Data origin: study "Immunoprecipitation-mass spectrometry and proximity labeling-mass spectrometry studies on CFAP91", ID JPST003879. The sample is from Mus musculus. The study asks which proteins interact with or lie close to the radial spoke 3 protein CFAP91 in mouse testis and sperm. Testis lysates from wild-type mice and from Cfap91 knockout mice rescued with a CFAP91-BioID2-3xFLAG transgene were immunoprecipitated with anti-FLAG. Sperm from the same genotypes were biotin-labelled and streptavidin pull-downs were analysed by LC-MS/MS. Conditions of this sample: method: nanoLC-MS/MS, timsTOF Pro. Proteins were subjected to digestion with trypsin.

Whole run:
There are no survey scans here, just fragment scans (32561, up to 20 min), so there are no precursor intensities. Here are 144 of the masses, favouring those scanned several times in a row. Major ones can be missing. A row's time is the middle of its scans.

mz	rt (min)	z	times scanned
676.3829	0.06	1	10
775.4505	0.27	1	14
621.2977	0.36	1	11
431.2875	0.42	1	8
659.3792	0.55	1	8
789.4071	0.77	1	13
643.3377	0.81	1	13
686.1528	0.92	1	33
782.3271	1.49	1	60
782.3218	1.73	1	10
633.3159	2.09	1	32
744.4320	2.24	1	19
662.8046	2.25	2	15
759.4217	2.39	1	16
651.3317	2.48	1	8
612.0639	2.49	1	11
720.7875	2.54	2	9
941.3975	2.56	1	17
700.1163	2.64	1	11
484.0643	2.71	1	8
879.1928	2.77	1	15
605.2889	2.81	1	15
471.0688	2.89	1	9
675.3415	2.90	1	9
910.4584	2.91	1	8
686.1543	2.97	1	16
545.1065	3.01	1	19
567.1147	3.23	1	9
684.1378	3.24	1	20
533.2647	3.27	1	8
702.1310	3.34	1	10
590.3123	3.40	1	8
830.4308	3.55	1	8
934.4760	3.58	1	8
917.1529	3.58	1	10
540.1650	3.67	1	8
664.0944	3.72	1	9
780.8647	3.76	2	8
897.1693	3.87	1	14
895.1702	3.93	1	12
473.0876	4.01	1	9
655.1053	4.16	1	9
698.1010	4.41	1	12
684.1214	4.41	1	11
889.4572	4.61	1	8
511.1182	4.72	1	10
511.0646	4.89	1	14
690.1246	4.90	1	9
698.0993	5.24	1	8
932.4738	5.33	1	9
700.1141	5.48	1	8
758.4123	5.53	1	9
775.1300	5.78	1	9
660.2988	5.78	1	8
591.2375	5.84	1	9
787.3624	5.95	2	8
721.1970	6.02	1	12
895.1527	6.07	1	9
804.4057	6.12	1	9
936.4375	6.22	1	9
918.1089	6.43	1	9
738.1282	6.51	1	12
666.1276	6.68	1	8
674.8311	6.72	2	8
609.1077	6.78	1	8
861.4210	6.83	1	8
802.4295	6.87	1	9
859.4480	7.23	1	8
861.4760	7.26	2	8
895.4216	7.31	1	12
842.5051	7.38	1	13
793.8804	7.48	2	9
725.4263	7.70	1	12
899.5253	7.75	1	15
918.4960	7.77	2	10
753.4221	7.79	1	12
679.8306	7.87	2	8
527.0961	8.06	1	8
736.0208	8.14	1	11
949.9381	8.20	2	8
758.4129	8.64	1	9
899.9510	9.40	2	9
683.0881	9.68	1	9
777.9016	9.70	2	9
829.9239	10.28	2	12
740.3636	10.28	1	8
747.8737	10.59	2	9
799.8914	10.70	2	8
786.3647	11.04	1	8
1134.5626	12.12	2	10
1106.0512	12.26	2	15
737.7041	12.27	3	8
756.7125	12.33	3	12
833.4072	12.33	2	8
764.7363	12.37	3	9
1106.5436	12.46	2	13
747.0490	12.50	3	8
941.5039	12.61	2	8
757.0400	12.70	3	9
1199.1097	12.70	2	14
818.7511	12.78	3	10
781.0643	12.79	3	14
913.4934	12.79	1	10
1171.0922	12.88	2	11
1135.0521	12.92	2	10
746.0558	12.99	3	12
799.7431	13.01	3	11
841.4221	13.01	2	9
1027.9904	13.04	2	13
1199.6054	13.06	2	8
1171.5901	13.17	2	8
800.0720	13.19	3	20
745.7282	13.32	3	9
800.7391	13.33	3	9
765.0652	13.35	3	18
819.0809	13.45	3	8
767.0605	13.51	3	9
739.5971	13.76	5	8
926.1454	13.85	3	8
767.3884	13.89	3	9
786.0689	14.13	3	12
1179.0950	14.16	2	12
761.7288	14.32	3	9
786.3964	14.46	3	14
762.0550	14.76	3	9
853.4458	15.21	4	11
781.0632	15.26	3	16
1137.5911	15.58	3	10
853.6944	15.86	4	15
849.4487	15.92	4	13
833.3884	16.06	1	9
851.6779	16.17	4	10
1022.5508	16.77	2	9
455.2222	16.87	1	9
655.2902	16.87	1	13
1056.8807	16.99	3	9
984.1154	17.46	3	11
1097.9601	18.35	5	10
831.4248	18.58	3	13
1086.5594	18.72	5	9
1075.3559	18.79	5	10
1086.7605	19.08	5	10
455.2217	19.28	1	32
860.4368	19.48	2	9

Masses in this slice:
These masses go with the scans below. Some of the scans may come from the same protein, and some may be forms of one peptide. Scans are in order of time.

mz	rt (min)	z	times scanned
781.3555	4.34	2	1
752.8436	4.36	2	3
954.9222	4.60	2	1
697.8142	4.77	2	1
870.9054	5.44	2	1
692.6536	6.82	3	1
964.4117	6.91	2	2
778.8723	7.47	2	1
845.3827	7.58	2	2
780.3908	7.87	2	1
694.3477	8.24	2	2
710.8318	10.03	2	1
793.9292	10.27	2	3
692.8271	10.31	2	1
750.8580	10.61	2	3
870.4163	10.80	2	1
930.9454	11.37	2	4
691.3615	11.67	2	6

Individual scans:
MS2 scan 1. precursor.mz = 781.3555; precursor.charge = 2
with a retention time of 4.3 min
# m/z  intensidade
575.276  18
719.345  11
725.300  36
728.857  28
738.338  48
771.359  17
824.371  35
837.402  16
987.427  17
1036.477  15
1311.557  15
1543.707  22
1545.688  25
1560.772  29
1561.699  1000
Peptide candidates:
1) HIDC[Carbamidomethyl]AQVYQNE[Carbamidomethyl]K: 0.35
Protein: Aldo-keto reductase family 1 member B1 (Akr1b1, P45376), if the peptide is right
Interpreted peaks: 575.276 = y4, 738.338 = y5 +Y, 837.402 = y6 +V, 1311.557 = y10, 725.300 = b6, 824.371 = b7 +V, 987.427 = b8 +Y, 1561.699 = prec

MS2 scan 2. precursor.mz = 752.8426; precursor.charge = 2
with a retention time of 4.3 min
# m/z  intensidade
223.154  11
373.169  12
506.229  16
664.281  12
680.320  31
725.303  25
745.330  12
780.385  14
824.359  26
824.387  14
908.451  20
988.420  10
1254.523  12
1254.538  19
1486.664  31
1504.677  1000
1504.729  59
Peptide candidates:
1) HIDC[Carbamidomethyl]AQVYQNEK: 0.90
Protein: Aldo-keto reductase family 1 member B1 (Akr1b1, P45376)
Interpreted peaks: 780.385 = y6, 908.451 = y7 +Q, 1254.538 = y10 +DC[Carbamidomethyl]A, 725.303 = b6, 824.359 = b7 +V, 373.169 = y3-17, 223.154 = a2, 1504.677 = prec

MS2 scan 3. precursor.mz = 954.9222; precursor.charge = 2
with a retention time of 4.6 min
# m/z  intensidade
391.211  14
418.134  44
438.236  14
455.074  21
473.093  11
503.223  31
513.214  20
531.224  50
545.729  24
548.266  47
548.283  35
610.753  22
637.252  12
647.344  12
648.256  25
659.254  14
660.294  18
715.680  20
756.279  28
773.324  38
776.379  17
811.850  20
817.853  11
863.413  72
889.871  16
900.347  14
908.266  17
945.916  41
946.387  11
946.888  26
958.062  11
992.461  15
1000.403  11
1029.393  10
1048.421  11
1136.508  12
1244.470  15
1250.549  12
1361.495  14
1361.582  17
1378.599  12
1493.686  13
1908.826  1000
Peptide candidates:
1) C[Carbamidomethyl]QEIQNGSESEVSASQR: 0.99
Protein: Protein SGT1 homolog (Sugt1, Q9CX34)
Interpreted peaks: 548.283 = y5, 647.344 = y6 +V, 776.379 = y7 +E, 863.413 = y8 +S, 992.461 = y9 +E, 1136.508 = y11 +GS, 1250.549 = y12 +N, 1378.599 = y13 +Q, 418.134 = b3 +C[Carbamidomethyl]QE, 531.224 = b4 +I, 773.324 = b6 +QN, 1361.582 = b12, 513.214 = b4-18, 756.279 = b6-17, 900.347 = b8-17, 1029.393 = b9-17, 1244.470 = b11-18, 503.223 = a4, 945.916 = prec-18^2+, 946.387 = prec-17^2+, 1908.826 = prec

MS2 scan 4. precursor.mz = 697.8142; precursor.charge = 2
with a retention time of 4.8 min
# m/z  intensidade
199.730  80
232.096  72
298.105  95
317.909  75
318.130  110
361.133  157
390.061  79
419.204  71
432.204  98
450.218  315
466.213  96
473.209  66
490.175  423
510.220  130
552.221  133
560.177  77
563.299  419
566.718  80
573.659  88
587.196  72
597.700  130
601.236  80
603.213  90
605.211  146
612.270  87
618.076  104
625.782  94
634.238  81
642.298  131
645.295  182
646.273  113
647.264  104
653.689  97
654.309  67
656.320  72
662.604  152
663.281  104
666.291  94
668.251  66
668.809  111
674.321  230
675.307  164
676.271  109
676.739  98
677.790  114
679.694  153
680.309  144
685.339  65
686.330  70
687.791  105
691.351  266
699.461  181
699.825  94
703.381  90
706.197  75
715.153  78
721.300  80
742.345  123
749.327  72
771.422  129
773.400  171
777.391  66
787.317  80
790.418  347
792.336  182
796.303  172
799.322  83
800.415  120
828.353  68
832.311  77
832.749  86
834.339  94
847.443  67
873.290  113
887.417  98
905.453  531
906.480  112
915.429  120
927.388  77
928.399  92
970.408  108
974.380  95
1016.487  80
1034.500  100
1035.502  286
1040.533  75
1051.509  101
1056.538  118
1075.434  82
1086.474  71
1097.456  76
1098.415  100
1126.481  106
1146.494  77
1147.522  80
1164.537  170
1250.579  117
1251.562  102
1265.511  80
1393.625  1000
Peptide candidates:
1) [Carbamidomethyl]-SSEEDVQLSESK: 0.90
Protein: Thioredoxin domain-containing protein 2 (Txndc2, Q6P902)
Interpreted peaks: 450.218 = y4, 563.299 = y5 +L, 691.351 = y6 +Q, 790.418 = y7 +V, 905.453 = y8 +D, 1034.500 = y9 +E, 1250.579 = y11 +SE, 625.782 = y11^2+, 232.096 = b2 +[Carbamidomethyl]-SS, 361.133 = b3 +E, 490.175 = b4 +E, 605.211 = b5 +D, 832.311 = b7 +VQ, 432.204 = y4-18, 674.321 = y6-17, 773.400 = y7-17, 1016.487 = y9-18, 1146.494 = y10-17, 587.196 = b5-18, 927.388 = b8-18, 928.399 = b8-17

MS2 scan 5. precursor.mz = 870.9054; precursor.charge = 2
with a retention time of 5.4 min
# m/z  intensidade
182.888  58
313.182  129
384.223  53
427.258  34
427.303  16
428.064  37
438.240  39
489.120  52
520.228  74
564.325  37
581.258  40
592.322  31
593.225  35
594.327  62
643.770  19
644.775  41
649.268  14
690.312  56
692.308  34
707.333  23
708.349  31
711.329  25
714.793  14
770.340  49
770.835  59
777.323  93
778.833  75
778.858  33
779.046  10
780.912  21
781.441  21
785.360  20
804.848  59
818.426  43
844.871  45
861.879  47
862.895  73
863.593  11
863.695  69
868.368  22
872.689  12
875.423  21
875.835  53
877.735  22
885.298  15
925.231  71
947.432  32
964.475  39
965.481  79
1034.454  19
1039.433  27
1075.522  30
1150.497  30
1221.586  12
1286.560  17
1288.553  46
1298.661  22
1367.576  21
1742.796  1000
Peptide candidates:
1) AIQAAHDSVAQEGQC[Carbamidomethyl]R: 0.99
Protein: Ubiquitin carboxyl-terminal hydrolase isozyme L1 (Uchl1, Q9R0P9)
Interpreted peaks: 520.228 = y4, 649.268 = y5 +E, 777.323 = y6 +Q, 947.432 = y8 +VA, 1034.454 = y9 +S, 1286.560 = y11 +HD, 643.770 = y11^2+, 778.858 = y14^2+ +QAA, 313.182 = b3 +AIQ, 384.223 = b4 +A, 592.322 = b6 +AH, 964.475 = b10, 1221.586 = b12 +QE, 770.340 = y14-17^2+, 438.240 = b5-17, 690.312 = b7-17, 875.423 = b9-18, 1075.522 = b11-17, 564.325 = a6, 770.835 = y14-17^2+ iso1

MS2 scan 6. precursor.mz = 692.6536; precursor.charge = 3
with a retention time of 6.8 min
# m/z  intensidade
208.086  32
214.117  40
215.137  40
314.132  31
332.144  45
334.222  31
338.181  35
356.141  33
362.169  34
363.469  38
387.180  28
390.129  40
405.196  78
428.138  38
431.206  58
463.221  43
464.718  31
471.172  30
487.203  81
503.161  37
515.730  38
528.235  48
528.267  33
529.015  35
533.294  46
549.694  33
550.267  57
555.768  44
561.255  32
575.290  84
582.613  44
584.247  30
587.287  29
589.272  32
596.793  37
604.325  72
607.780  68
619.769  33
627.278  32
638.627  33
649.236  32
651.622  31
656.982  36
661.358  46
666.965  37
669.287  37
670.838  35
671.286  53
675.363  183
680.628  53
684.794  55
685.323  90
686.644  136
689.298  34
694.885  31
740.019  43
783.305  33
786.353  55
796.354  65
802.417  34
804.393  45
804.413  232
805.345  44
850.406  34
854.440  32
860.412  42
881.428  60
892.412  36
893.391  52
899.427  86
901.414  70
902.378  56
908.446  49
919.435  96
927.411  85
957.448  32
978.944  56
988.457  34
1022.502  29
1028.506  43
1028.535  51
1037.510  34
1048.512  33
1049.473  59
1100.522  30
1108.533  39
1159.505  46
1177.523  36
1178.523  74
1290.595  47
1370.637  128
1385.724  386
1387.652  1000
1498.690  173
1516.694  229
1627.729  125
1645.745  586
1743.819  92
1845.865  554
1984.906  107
Peptide candidates:
1) TETVEEPLEEDEAAKEEK: 0.99
Protein: Endoplasmin (Hsp90b1, P08113)
Interpreted peaks: 405.196 = y3 +EEK, 533.294 = y4 +K, 604.325 = y5 +A, 675.363 = y6 +A, 338.181 = y6^2+, 804.413 = y7 +E, 919.435 = y8 +D, 1177.523 = y10 +EE, 589.272 = y10^2+, 1290.595 = y11 +L, 1387.652 = y12 +P, 1516.694 = y13 +E, 1645.745 = y14 +E, 1845.865 = y16 +TV, 332.144 = b3 +TET, 431.206 = b4 +V, 689.298 = b6 +EE, 786.353 = b7 +P, 899.427 = b8 +L, 901.414 = y8-18, 515.730 = y9-18^2+, 1159.505 = y10-18, 1370.637 = y12-17, 685.323 = y12-18^2+, 1498.690 = y13-18, 1627.729 = y14-18, 978.944 = y17-18^2+, 314.132 = b3-18, 671.286 = b6-18, 881.428 = b8-18, 686.644 = prec-18^3+, 356.141 = int. EEP, 487.203 = int. LEED, 503.161 = int. EEDE

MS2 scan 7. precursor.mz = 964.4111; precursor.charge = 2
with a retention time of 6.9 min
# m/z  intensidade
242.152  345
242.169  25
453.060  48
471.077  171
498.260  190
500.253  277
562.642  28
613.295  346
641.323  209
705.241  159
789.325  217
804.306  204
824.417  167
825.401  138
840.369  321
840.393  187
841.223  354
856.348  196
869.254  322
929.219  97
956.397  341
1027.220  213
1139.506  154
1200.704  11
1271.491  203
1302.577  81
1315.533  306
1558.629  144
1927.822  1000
Peptide candidates:
1) [Carbamidomethyl]-ALEQNPDDAQYYC[Carbamidomethyl]QR: 0.35
Protein: Protein SGT1 homolog (Sugt1, Q9CX34), if the peptide is right
Interpreted peaks: 789.325 = y5, 1315.533 = y10, 242.152 = b2 +[Carbamidomethyl]-AL, 613.295 = b5 +EQN, 1139.506 = b10, 1302.577 = b11 +Y, 1927.822 = prec

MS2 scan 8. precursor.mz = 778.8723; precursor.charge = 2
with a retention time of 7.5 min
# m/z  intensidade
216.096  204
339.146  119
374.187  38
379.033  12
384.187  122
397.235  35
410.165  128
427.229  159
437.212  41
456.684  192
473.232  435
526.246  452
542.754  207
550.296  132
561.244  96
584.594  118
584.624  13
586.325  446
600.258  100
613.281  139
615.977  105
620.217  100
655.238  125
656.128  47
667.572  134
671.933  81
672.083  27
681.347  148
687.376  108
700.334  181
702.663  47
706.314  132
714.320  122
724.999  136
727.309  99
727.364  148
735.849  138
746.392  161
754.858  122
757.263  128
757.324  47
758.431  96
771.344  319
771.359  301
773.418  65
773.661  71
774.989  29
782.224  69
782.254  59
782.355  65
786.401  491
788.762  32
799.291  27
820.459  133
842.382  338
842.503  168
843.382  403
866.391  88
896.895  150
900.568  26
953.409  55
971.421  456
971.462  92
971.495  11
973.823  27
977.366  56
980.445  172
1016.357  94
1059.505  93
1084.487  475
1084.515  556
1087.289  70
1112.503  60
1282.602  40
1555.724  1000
Peptide candidates:
1) SAGASVIEAGTSESYK: 0.99
Protein: SUN domain-containing protein 3 (Sun3, Q5SS91)
Interpreted peaks: 526.246 = y4, 613.281 = y5 +S, 714.320 = y6 +T, 771.359 = y7 +G, 842.382 = y8 +A, 971.421 = y9 +E, 1084.515 = y10 +I, 542.754 = y10^2+, 216.096 = b3 +SAG, 473.232 = b6 +ASV, 586.325 = b7 +I, 786.401 = b9 +EA, 953.409 = y9-18

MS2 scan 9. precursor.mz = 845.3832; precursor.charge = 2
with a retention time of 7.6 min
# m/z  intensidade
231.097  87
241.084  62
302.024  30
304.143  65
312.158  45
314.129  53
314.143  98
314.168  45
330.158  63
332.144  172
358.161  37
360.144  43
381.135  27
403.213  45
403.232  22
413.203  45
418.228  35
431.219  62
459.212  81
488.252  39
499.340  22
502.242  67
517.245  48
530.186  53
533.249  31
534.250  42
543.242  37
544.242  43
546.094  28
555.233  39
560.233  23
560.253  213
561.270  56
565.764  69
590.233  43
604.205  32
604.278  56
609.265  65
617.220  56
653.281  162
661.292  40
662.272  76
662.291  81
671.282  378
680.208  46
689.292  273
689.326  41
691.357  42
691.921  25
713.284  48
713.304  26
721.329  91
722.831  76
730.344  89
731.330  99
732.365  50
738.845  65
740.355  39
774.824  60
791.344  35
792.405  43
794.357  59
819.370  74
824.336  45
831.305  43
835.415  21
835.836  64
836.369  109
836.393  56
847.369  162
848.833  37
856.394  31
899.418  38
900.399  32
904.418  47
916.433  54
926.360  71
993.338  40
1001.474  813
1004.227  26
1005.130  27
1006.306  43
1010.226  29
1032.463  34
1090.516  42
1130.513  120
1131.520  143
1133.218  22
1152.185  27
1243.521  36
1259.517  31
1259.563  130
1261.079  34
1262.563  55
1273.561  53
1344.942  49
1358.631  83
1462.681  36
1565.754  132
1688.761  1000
Compared with scan 6, this peptide measures about 386.19 Da lighter. Recurring here: that scan's b3, b6 and b8. Moved by the same mass: that scan's y7 to 418.228 (y4 here), y8 to 533.249 (y5 here), y10 to 791.344 (y7 here), y11 to 904.418 (y8 here), y12 to 1001.474 (y9 here).
Peptide candidates:
1) TETVEEPLEEDEAAK: 0.99
Protein: Endoplasmin (Hsp90b1, P08113)
Interpreted peaks: 418.228 = y4, 533.249 = y5 +D, 662.291 = y6 +E, 791.344 = y7 +E, 904.418 = y8 +L, 1001.474 = y9 +P, 1130.513 = y10 +E, 565.764 = y10^2+, 1259.563 = y11 +E, 1358.631 = y12 +V, 730.344 = y13^2+ +T, 231.097 = b2 +TE, 332.144 = b3 +T, 431.219 = b4 +V, 560.253 = b5 +E, 689.292 = b6 +E, 899.418 = b8 +PL, 721.329 = y13-18^2+, 314.129 = b3-18, 413.203 = b4-18, 671.282 = b6-18, 836.393 = prec-18^2+, 358.161 = int. VEE, 1131.520 = y10 iso1

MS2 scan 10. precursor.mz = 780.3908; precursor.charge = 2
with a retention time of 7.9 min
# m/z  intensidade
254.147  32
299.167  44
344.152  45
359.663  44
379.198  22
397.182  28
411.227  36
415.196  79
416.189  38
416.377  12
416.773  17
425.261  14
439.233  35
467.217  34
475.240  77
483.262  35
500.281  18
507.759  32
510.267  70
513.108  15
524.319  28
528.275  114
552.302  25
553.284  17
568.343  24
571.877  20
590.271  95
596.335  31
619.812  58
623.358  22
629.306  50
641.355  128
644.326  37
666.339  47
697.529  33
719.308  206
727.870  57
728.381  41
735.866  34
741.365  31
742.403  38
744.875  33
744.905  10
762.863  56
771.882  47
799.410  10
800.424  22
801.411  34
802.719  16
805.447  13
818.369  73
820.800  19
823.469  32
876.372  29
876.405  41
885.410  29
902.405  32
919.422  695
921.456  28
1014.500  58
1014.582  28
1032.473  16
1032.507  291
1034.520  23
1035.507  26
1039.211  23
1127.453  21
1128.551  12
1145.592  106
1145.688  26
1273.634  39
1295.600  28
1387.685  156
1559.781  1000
Peptide candidates:
1) ATGGQIITVEDHYR: 0.99
Protein: Transketolase-like protein 2 (Tktl2, Q9D4D4)
Interpreted peaks: 475.240 = y3 +HYR, 590.271 = y4 +D, 719.308 = y5 +E, 818.369 = y6 +V, 919.422 = y7 +T, 1032.507 = y8 +I, 1145.592 = y9 +I, 1273.634 = y10 +Q, 1387.685 = y12 +GG, 744.875 = y13^2+ +T, 415.196 = b5, 528.275 = b6 +I, 641.355 = b7 +I, 742.403 = b8 +T, 902.405 = y7-17, 1014.500 = y8-18, 507.759 = y8-18^2+, 1128.551 = y9-17, 735.866 = y13-18^2+, 397.182 = b5-18, 510.267 = b6-18, 623.358 = b7-18, 823.469 = b9-18, 500.281 = a6, 771.882 = prec-17^2+, 1559.781 = prec, 299.167 = int. GQI

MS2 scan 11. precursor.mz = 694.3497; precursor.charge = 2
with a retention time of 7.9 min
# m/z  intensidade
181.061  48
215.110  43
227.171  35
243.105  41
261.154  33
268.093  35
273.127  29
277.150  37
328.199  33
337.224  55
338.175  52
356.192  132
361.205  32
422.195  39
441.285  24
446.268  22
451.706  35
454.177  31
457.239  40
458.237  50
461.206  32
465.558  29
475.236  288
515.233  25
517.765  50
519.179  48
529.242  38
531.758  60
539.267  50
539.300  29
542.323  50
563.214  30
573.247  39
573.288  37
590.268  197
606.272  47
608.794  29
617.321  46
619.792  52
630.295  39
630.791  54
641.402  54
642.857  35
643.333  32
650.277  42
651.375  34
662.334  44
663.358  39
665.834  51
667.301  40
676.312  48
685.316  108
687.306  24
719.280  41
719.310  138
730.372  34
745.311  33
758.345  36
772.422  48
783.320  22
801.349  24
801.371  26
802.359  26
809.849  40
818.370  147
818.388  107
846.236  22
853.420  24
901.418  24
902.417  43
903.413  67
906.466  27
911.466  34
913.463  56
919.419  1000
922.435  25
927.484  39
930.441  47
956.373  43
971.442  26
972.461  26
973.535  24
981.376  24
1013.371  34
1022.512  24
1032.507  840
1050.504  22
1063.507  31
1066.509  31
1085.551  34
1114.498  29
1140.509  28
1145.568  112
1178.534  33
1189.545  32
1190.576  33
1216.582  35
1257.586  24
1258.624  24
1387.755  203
Against scan 10, this peptide measures about 172.08 Da lighter. Recurring here: scan 10's y3, y4, y5, y7 and y8. Shifted by that mass: that scan's b6 to 356.192 (b4 here).
Peptide candidates:
1) GGQIITVEDHYR: 0.99
Protein: Transketolase-like protein 2 (Tktl2, Q9D4D4)
Interpreted peaks: 475.236 = y3 +HYR, 590.268 = y4 +D, 719.310 = y5 +E, 818.388 = y6 +V, 919.419 = y7 +T, 1032.507 = y8 +I, 665.834 = y11^2+ +GQI, 243.105 = b3 +GGQ, 356.192 = b4 +I, 913.463 = b9, 1050.504 = b10 +H, 573.247 = y4-17, 801.349 = y6-17, 901.418 = y7-18, 902.417 = y7-17, 451.706 = y7-17^2+, 651.375 = b7-18, 215.110 = a3, 328.199 = a4

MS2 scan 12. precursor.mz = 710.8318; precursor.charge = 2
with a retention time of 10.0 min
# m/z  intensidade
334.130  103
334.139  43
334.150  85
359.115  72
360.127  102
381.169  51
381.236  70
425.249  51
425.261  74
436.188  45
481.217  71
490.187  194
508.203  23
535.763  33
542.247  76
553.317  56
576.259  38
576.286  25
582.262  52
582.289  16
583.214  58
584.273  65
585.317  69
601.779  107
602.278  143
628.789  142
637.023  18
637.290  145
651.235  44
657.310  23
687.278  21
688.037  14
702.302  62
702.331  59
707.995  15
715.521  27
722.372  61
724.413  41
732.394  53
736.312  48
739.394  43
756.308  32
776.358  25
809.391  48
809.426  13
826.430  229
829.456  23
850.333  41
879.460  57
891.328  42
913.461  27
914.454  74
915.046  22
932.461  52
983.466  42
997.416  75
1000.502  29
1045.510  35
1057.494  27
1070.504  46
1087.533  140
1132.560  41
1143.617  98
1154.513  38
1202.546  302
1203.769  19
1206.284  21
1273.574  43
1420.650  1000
Peptide candidates:
1) FADSSSSWQLHR: 0.99
Protein: Steroid 17-alpha-hydroxylase/17,20 lyase (Cyp17a1, P27786)
Interpreted peaks: 425.261 = y3 +LHR, 553.317 = y4 +Q, 739.394 = y5 +W, 826.430 = y6 +S, 913.461 = y7 +S, 1000.502 = y8 +S, 1087.533 = y9 +S, 1202.546 = y10 +D, 601.779 = y10^2+, 1273.574 = y11 +A, 637.290 = y11^2+, 334.139 = b3 +FAD, 508.203 = b5 +SS, 722.372 = y5-17, 809.391 = y6-17, 983.466 = y8-17, 1070.504 = y9-17, 628.789 = y11-17^2+, 490.187 = b5-18, 850.333 = b8-18, 1420.650 = prec, 602.278 = y10^2+ iso1

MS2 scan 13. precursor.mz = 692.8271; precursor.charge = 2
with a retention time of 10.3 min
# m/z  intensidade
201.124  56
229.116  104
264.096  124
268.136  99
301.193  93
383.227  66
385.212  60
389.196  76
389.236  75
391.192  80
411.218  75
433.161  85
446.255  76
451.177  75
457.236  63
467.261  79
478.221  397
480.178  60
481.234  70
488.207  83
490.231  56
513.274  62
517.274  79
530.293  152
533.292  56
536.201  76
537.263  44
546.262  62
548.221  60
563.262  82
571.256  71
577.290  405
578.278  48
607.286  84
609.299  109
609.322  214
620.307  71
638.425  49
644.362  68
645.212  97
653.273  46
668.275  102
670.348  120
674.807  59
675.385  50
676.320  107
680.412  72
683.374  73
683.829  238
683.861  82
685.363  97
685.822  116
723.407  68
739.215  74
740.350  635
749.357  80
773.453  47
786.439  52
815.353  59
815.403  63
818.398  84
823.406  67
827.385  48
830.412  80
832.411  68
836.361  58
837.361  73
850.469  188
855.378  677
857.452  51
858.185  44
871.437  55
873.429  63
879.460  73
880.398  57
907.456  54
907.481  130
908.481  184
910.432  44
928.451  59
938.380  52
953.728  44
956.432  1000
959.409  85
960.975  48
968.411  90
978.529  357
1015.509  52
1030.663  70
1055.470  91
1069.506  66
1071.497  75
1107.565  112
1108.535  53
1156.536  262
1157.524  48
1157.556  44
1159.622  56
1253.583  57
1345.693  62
Peptide candidates:
1) EVSLTDYVSSER: 0.99
Protein: 85/88 kDa calcium-independent phospholipase A2 (Pla2g6, P97819)
Interpreted peaks: 391.192 = y3 +SER, 478.221 = y4 +S, 577.290 = y5 +V, 740.350 = y6 +Y, 855.378 = y7 +D, 956.432 = y8 +T, 1069.506 = y9 +L, 1156.536 = y10 +S, 229.116 = b2 +EV, 837.361 = y7-18, 411.218 = b4-18, 201.124 = a2, 683.829 = prec-18^2+

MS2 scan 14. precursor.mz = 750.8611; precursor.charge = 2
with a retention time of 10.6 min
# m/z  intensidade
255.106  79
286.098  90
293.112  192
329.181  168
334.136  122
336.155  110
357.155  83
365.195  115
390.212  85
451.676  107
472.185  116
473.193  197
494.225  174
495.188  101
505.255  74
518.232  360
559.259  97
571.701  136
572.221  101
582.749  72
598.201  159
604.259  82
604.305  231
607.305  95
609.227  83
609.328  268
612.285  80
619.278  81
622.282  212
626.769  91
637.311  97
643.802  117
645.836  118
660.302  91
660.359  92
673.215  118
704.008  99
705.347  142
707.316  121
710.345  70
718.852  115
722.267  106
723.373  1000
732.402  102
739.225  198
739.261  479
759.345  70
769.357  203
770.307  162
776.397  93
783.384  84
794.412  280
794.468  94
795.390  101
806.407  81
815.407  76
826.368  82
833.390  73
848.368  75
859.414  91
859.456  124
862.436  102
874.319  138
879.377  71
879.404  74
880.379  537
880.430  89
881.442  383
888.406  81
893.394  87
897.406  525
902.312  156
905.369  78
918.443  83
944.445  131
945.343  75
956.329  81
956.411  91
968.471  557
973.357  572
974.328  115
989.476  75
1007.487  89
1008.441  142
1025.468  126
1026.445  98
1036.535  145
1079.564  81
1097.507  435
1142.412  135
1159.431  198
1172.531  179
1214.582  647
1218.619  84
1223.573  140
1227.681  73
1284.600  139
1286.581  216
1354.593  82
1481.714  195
Peptide candidates:
1) TINFQQFQEAM[Oxidation]K: 0.99
Protein: Tubulin polymerization-promoting protein family member 2 (Tppp2, Q0P5Y3)
Interpreted peaks: 494.225 = y4, 622.282 = y5 +Q, 769.357 = y6 +F, 897.406 = y7 +Q, 1025.468 = y8 +Q, 1172.531 = y9 +F, 1286.581 = y10 +N, 643.802 = y10^2+, 329.181 = b3 +TIN, 604.305 = b5 +FQ, 1007.487 = b8 +QFQ, 1354.593 = b11 +EAM[Oxidation], 705.347 = y6-64, 879.404 = y7-18, 880.379 = y7-17, 1008.441 = y8-17, 989.476 = b8-18, 718.852 = prec-64^2+

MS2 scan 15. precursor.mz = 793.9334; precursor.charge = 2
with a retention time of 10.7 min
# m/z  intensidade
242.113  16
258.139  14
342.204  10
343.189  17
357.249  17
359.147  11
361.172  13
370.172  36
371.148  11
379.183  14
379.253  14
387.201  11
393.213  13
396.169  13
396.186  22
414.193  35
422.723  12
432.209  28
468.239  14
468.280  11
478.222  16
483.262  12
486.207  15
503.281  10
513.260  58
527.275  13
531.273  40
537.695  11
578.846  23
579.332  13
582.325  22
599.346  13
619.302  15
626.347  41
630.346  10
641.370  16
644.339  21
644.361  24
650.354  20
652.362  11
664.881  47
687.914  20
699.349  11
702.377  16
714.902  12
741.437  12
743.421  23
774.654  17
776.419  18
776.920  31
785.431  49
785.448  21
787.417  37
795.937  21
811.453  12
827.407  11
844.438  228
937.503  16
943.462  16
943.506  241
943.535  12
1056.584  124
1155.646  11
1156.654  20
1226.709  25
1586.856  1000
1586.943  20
Peptide candidates:
1) GTTTAVIVGHYQLAR: 0.99
Protein: Steroid 17-alpha-hydroxylase/17,20 lyase (Cyp17a1, P27786)
Interpreted peaks: 650.354 = y5, 787.417 = y6 +H, 844.438 = y7 +G, 422.723 = y7^2+, 943.506 = y8 +V, 1056.584 = y9 +I, 1155.646 = y10 +V, 1226.709 = y11 +A, 714.902 = y13^2+ +TT, 361.172 = b4, 432.209 = b5 +A, 531.273 = b6 +V, 644.361 = b7 +I, 743.421 = b8 +V, 937.503 = b10 +GH, 827.407 = y7-17, 242.113 = b3-18, 414.193 = b5-18, 513.260 = b6-18, 626.347 = b7-18, 503.281 = a6, 785.431 = prec-17^2+, 1586.856 = prec, 486.207 = int. GHYQ

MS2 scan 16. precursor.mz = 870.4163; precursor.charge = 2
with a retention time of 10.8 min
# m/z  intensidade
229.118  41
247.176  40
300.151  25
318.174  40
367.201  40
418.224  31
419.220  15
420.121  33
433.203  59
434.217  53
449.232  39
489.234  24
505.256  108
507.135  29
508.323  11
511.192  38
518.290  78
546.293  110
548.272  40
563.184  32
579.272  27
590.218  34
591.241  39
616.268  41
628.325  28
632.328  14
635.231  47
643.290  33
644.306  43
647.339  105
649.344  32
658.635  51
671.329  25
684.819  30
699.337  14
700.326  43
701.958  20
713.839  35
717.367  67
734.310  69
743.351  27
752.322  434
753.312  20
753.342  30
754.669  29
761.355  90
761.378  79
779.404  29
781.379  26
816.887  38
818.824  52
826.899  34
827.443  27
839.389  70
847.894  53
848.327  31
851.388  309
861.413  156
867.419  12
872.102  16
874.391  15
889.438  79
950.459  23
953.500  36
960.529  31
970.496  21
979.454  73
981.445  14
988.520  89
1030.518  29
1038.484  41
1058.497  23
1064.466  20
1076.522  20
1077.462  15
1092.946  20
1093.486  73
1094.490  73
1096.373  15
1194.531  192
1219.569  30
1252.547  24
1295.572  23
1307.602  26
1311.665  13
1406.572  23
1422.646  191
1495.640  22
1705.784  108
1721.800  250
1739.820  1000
Peptide candidates:
1) AFVDLTNQVSC[Carbamidomethyl]SGDVK: 0.99
Protein: Phosphoacetylglucosamine mutase (Pgm3, Q9CYR6)
Interpreted peaks: 418.224 = y4, 505.256 = y5 +S, 752.322 = y7 +SC[Carbamidomethyl], 851.388 = y8 +V, 979.454 = y9 +Q, 1093.486 = y10 +N, 1194.531 = y11 +T, 1307.602 = y12 +L, 1422.646 = y13 +D, 761.355 = y14^2+ +V, 318.174 = b3 +AFV, 433.203 = b4 +D, 546.293 = b5 +L, 647.339 = b6 +T, 761.378 = b7 +N, 889.438 = b8 +Q, 988.520 = b9 +V, 734.310 = y7-18, 970.496 = b9-18, 1058.497 = b10-17, 518.290 = a5, 861.413 = prec-18^2+, 1739.820 = prec, 1094.490 = y10 iso1

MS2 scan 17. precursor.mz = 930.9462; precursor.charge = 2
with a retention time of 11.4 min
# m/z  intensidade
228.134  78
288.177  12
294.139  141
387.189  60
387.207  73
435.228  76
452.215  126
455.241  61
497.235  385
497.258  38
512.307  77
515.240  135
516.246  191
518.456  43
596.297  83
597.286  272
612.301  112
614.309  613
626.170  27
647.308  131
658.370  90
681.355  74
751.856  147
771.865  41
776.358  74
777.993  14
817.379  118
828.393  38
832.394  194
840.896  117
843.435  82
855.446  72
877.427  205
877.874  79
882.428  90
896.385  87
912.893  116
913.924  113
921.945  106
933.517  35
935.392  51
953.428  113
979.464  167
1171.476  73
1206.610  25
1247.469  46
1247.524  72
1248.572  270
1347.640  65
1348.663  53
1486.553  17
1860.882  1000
Peptide candidates:
1) [Carbamidomethyl]-GLGTEVPGNFQGPDPYR: 0.35
Protein: Transmembrane protein 205 (Tmem205, Q91XE8), if the peptide is right
Interpreted peaks: 435.228 = y3 +PYR, 647.308 = y5 +PD, 832.394 = y7 +QG, 979.464 = y8 +F, 817.379 = y15^2+, 228.134 = b2 +[Carbamidomethyl]-GL, 515.240 = b5 +GTE, 614.309 = b6 +V, 882.428 = b9 +PGN, 497.235 = b5-18, 596.297 = b6-18, 921.945 = prec-18^2+, 1860.882 = prec

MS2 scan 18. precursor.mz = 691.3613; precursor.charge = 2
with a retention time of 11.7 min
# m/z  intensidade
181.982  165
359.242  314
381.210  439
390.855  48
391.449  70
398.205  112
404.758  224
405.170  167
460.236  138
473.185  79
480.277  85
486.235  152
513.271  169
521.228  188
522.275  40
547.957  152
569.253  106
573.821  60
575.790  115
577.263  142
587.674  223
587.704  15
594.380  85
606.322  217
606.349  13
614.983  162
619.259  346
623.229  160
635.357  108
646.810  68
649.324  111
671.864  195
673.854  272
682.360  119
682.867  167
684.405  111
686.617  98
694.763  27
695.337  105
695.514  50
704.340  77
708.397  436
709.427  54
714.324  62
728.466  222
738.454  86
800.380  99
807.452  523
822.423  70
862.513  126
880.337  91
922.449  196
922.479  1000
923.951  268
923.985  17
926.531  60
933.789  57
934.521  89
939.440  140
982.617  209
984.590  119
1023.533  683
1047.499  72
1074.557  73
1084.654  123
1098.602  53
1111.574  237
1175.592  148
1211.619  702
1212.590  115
Peptide candidates:
1) AVTSTDVDIVFSK: 0.99
Protein: Tubulin polymerization-promoting protein family member 2 (Tppp2, Q0P5Y3)
Interpreted peaks: 381.210 = y3 +FSK, 480.277 = y4 +V, 708.397 = y6 +DI, 807.452 = y7 +V, 922.479 = y8 +D, 1023.533 = y9 +T, 1211.619 = y11 +TS, 460.236 = b5, 682.360 = prec-18^2+, 682.867 = prec-18^2+ iso1

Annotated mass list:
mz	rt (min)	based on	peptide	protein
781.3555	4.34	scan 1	HIDC[Carbamidomethyl]AQVYQNE[Carbamidomethyl]K (only a guess)	Akr1b1, if the peptide is right
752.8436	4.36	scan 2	HIDC[Carbamidomethyl]AQVYQNEK	Akr1b1
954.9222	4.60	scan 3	C[Carbamidomethyl]QEIQNGSESEVSASQR	Sugt1
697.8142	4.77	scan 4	[Carbamidomethyl]-SSEEDVQLSESK	Txndc2
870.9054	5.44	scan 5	AIQAAHDSVAQEGQC[Carbamidomethyl]R	Uchl1
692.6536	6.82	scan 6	TETVEEPLEEDEAAKEEK	Hsp90b1
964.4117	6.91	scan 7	[Carbamidomethyl]-ALEQNPDDAQYYC[Carbamidomethyl]QR (only a guess)	Sugt1, if the peptide is right
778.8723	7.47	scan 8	SAGASVIEAGTSESYK	Sun3
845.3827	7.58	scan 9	TETVEEPLEEDEAAK	Hsp90b1
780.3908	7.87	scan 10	ATGGQIITVEDHYR	Tktl2
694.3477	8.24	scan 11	GGQIITVEDHYR	Tktl2
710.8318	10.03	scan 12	FADSSSSWQLHR	Cyp17a1
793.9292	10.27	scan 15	GTTTAVIVGHYQLAR	Cyp17a1
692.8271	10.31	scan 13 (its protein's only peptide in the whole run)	EVSLTDYVSSER	Pla2g6 (rests on one peptide)
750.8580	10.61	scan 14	TINFQQFQEAM[Oxidation]K	Tppp2
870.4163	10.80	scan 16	AFVDLTNQVSC[Carbamidomethyl]SGDVK	Pgm3
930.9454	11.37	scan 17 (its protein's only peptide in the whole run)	[Carbamidomethyl]-GLGTEVPGNFQGPDPYR (only a guess)	Tmem205, if the peptide is right (rests on one peptide)
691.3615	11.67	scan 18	AVTSTDVDIVFSK	Tppp2

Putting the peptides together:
- Scans 6 and 9: 2 peptides of Endoplasmin (Hsp90b1, P08113). These scans cover residues 286-303 of its 802 residues.
- Scans 10 and 11: 2 peptides of Transketolase-like protein 2 (Tktl2, Q9D4D4). These scans cover residues 556-569 of its 627 residues.
- Scans 12 and 15: 2 peptides of Steroid 17-alpha-hydroxylase/17,20 lyase (Cyp17a1, P27786). These scans cover residues 69-83 and 114-125 of its 507 residues.
- Scans 14 and 18: 2 peptides of Tubulin polymerization-promoting protein family member 2 (Tppp2, Q0P5Y3). These scans cover residues 44-56 and 64-75 of its 170 residues.